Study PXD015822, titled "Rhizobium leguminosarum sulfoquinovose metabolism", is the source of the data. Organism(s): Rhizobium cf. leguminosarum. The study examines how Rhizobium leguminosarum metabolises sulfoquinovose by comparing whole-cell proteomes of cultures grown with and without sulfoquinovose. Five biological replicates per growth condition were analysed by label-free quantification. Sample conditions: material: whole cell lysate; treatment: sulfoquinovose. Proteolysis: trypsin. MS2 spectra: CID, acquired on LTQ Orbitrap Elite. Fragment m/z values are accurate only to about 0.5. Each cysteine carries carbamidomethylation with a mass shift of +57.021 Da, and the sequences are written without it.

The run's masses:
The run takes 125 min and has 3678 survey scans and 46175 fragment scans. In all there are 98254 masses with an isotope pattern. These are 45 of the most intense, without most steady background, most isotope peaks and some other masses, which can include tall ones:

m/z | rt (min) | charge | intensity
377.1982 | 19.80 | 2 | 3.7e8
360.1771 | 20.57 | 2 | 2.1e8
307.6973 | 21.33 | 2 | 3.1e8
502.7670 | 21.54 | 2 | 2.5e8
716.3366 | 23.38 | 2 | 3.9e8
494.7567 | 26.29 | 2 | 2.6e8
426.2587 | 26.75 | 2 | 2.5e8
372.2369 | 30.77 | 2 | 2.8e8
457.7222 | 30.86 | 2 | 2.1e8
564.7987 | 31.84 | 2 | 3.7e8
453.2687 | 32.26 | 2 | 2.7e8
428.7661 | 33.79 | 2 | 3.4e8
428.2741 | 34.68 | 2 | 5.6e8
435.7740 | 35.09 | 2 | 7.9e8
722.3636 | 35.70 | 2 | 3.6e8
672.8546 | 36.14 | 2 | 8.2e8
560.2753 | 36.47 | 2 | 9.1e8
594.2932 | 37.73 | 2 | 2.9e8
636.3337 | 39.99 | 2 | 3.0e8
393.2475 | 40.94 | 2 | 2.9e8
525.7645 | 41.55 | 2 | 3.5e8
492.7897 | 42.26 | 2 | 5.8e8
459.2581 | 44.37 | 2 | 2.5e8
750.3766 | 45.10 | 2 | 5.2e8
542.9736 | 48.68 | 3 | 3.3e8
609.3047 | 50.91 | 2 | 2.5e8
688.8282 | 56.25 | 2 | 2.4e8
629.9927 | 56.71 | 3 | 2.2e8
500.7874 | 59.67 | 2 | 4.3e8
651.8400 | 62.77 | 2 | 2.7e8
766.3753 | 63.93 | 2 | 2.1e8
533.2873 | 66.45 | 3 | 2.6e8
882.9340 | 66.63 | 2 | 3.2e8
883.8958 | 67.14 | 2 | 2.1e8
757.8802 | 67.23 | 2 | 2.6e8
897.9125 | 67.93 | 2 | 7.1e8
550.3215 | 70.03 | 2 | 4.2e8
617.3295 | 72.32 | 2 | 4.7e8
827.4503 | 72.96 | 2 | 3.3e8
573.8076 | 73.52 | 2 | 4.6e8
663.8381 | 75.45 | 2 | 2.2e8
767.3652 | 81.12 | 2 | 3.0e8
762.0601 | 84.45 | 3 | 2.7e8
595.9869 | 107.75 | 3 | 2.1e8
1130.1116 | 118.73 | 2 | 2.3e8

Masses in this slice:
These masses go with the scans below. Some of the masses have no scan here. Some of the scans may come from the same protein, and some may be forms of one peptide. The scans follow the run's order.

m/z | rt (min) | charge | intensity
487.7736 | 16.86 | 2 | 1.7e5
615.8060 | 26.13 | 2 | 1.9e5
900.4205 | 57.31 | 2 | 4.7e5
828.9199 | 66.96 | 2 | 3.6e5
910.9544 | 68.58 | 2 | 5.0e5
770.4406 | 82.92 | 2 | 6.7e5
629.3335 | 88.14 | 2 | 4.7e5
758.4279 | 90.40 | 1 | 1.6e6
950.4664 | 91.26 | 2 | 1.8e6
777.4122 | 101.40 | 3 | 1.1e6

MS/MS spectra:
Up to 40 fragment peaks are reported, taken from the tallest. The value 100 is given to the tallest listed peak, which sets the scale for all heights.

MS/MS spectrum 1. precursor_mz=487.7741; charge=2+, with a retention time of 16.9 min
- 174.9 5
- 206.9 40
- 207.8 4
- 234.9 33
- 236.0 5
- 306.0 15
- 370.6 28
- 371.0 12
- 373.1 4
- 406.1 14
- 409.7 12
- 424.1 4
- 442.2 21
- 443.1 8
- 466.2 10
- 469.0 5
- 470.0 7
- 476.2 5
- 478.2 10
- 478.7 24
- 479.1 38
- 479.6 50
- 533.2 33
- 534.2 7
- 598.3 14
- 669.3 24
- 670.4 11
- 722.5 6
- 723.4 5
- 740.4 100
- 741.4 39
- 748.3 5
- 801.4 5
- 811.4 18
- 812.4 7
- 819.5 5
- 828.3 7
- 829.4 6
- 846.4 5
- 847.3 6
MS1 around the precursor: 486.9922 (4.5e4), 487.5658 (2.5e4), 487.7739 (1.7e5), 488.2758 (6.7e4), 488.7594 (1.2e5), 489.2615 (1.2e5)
Match: YAAARPPTK
Probability correct: 99%
Other possibilities: none in contention
Ions assigned: 234.9 b2, 306.0 b3, 370.6 y7++, 424.1 y4-H2O, 442.2 y4, 443.1 y4 13C, 478.7 precursor-H2O++, 479.6 precursor-NH3++, 533.2 b5, 534.2 b5 13C, 598.3 y5, 669.3 y6, 670.4 y6 13C, 722.5 y7-H2O, 740.4 y7, 741.4 y7 13C, 811.4 y8, 812.4 y8 13C, 828.3 b8

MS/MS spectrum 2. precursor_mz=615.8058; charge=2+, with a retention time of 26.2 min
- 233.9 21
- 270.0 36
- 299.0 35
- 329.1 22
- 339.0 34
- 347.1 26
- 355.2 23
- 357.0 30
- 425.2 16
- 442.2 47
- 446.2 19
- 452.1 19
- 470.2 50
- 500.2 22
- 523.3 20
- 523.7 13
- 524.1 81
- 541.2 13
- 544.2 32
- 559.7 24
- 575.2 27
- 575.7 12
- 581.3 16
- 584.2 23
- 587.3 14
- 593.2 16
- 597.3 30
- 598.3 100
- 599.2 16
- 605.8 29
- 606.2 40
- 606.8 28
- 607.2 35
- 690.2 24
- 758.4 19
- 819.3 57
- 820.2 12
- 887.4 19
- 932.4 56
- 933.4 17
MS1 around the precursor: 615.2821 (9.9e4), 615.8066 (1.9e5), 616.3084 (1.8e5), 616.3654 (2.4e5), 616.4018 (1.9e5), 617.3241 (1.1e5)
Match: NALLEDNGQTR
Probability correct: 85%
Other possibilities: another sequence or form 15%
Ions assigned: 299.0 b3, 523.3 b5-H2O or y9++, 541.2 b5, 575.2 y5, 690.2 y6, 819.3 y7, 820.2 y7 13C, 932.4 y8, 933.4 y8 13C

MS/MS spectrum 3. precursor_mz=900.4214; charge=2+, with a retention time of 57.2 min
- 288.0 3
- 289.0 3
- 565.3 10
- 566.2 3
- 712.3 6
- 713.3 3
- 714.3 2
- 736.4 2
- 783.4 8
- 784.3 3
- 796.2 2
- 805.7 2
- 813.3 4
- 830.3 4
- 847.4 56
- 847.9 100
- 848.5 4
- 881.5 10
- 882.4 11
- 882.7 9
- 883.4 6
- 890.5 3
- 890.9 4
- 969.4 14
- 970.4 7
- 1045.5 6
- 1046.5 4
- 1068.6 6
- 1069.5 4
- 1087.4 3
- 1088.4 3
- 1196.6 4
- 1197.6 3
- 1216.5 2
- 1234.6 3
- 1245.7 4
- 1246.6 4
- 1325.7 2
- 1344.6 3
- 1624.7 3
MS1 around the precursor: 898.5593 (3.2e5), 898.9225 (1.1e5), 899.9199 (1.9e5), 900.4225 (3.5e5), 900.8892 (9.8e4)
Match: GDTNSQEVADAFYQVR
Probability correct: 90%
Other possibilities: none in contention
Ions assigned: 565.3 y4, 566.2 y4 13C, 712.3 y5, 713.3 y5 13C, 783.4 y6, 784.3 y6 13C, 813.3 b8-H2O, 881.5 y7-NH3, 969.4 y8, 970.4 y8 13C, 1068.6 y9, 1069.5 y9 13C, 1088.4 b11, 1325.7 y11

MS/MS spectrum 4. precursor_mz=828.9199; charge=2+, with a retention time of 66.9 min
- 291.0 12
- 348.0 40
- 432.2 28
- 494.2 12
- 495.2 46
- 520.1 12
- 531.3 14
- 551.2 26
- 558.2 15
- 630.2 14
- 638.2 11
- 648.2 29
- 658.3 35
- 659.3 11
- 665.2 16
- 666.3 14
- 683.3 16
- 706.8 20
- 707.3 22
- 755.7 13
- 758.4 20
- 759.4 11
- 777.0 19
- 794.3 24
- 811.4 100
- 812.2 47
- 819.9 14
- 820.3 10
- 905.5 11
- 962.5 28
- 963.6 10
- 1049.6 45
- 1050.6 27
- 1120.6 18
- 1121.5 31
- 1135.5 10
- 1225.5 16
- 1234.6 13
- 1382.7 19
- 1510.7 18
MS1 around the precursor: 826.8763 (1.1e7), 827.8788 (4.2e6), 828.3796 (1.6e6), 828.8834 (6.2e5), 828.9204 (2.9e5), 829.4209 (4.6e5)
Match: TGYTNASGFNLVSAVR
Probability correct: 99%
Other possibilities: none in contention
Ions assigned: 432.2 y4, 520.1 b5-NH3, 531.3 y5, 758.4 y7, 759.4 y7 13C, 819.9 precursor-H2O++, 905.5 y8, 962.5 y9, 963.6 y9 13C, 1049.6 y10, 1050.6 y10 13C, 1120.6 y11, 1225.5 b12, 1234.6 y12

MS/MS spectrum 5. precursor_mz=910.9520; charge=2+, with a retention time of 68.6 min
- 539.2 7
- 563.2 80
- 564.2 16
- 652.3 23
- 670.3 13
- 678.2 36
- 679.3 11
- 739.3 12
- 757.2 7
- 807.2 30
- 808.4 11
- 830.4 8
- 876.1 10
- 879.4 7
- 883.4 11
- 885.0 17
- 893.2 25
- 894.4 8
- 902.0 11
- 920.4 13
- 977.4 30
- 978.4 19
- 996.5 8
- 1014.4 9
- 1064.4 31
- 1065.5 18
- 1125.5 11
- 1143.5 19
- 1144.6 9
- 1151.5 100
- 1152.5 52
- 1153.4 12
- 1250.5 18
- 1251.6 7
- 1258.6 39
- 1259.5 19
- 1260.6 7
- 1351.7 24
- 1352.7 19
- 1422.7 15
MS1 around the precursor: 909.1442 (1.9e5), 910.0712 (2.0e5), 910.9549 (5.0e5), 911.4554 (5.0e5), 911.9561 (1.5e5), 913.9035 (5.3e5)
Match: LGDIATVSSGLEDPYQR
Probability correct: 99%
Other possibilities: none in contention
Ions assigned: 563.2 y4, 564.2 y4 13C, 652.3 b7-H2O, 670.3 b7, 678.2 y5, 679.3 y5 13C, 739.3 b8-H2O, 757.2 b8, 807.2 y6, 808.4 y6 13C, 883.4 b10-H2O, 902.0 precursor-H2O++, 920.4 y7, 977.4 y8, 978.4 y8 13C, 996.5 b11-H2O, 1014.4 b11, 1064.4 y9, 1065.5 y9 13C, 1125.5 b12-H2O, 1143.5 b12, 1144.6 b12 13C, 1151.5 y10, 1152.5 y10 13C, 1250.5 y11, 1251.6 y11 13C, 1258.6 b13, 1259.5 b13 13C, 1351.7 y12, 1352.7 y12 13C, 1422.7 y13

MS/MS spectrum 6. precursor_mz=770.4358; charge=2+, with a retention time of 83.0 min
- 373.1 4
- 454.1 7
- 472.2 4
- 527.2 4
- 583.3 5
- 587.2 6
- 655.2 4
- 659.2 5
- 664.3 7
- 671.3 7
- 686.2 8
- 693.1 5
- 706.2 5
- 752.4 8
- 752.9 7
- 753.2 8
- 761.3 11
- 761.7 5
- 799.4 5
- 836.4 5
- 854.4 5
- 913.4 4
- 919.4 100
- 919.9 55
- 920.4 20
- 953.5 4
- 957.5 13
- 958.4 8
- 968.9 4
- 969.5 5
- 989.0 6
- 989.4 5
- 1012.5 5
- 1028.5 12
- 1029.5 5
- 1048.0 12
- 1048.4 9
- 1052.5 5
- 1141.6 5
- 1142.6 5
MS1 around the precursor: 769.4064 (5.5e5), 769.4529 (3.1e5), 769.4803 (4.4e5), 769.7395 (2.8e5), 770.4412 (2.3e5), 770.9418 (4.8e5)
Match: LGDIIAGTLVVDTPR
Probability correct: 90%
Other possibilities: none in contention
Ions assigned: 373.1 y3, 583.3 b6, 587.2 y5, 686.2 y6, 761.3 precursor-H2O++, 799.4 y7, 836.4 b9-H2O, 854.4 b9, 953.5 b10, 957.5 y9, 958.4 y9 13C, 1028.5 y10, 1029.5 y10 13C, 1052.5 b11, 1141.6 y11

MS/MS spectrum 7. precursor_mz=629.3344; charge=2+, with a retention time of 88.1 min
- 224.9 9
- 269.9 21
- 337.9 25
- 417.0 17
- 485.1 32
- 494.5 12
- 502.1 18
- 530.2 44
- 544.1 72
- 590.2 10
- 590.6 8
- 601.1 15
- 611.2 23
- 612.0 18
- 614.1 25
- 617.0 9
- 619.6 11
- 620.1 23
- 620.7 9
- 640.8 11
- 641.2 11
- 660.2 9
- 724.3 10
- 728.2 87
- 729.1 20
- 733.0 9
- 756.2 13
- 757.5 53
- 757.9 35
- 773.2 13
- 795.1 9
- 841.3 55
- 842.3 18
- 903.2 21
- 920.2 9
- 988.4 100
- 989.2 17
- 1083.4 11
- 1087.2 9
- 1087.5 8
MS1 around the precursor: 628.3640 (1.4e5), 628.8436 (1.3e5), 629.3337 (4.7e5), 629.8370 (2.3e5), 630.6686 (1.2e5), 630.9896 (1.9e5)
Match: GLVFLNEFYR
Probability correct: 99%
Other possibilities: none in contention
Ions assigned: 269.9 b3, 337.9 y2, 417.0 b4, 485.1 y3, 494.5 y7++, 502.1 a5, 530.2 b5, 544.1 y8++, 601.1 y9++, 614.1 y4, 620.1 precursor-H2O++, 728.2 y5, 729.1 y5 13C, 756.2 b7-NH3, 773.2 b7, 841.3 y6, 842.3 y6 13C, 903.2 b8-NH3, 920.2 b8, 988.4 y7, 989.2 y7 13C, 1083.4 b9, 1087.5 y8

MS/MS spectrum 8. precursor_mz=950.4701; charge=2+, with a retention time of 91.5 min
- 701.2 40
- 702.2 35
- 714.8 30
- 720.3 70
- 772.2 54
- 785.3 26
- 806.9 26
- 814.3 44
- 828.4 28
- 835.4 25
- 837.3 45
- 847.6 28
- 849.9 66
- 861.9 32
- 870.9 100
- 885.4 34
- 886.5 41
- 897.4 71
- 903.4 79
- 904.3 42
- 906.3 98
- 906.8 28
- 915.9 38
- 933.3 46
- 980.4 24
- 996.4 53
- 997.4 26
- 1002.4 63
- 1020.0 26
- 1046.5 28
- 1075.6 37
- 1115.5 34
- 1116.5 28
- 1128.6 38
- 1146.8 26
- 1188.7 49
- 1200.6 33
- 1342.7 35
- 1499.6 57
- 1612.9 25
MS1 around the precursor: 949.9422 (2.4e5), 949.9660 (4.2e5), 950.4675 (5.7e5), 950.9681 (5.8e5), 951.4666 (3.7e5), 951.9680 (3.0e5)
Match: NPNFAQLLVMANDEPAR
Probability correct: 90%
Other possibilities: none in contention
Ions assigned: 701.2 y6, 772.2 y7, 785.3 b7, 903.4 y8, 904.3 y8 13C, 980.4 b9-NH3, 1002.4 y9, 1115.5 y10, 1116.5 y10 13C, 1128.6 b10

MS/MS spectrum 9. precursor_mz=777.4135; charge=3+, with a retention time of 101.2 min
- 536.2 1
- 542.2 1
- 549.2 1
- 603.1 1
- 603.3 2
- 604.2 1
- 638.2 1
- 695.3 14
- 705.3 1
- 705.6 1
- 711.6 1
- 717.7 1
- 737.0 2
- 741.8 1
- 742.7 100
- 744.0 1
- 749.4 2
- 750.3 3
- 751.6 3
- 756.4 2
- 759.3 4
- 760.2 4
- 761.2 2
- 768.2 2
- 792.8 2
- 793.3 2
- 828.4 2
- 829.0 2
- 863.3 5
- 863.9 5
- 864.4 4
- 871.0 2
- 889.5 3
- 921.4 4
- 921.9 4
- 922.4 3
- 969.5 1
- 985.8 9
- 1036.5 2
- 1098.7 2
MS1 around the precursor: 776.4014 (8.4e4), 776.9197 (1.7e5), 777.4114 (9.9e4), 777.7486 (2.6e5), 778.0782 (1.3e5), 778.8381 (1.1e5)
Match: no reliable match

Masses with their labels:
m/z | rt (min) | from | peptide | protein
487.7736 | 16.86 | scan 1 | YAAARPPTK | Peptidase M15 (A0A2K9YYM5)
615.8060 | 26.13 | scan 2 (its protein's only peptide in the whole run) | NALLEDNGQTR | P-type Zn(2+) transporter (A0AAE2MRS0) (rests on one peptide)
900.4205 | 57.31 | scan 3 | GDTNSQEVADAFYQVR | Multidrug transporter AcrB (A0A179BH25)
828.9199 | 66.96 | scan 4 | TGYTNASGFNLVSAVR | Peptidase M15 (A0A2K9YYM5)
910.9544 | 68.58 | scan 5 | LGDIATVSSGLEDPYQR | Multidrug transporter AcrB (A0A179BH25)
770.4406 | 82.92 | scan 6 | LGDIIAGTLVVDTPR | RDD family protein (A0A7Y2R046)
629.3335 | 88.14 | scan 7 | GLVFLNEFYR | RDD family protein (A0A7Y2R046)
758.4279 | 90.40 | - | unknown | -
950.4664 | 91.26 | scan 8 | NPNFAQLLVMANDEPAR | Multidrug transporter AcrB (A0A179BH25)
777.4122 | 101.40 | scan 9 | unknown | -

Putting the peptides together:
- Scans 1 and 4: 2 peptides of Peptidase M15 (CUJ84_Chr000679, A0A2K9YYM5, Rhizobium leguminosarum). These scans cover residues 81-89 and 214-229 of its 427 residues.
- Scans 3, 5 and 8: 3 peptides of Multidrug transporter AcrB (A4U53_04575, A0A179BH25, Rhizobium leguminosarum). These scans cover residues 107-122, 265-281 and 621-637 of its 1048 residues.
- Scans 6 and 7: 2 peptides of RDD family protein (HLI17_00420, A0A7Y2R046, Rhizobium laguerreae). These scans cover residues 167-181 and 258-267 of its 299 residues.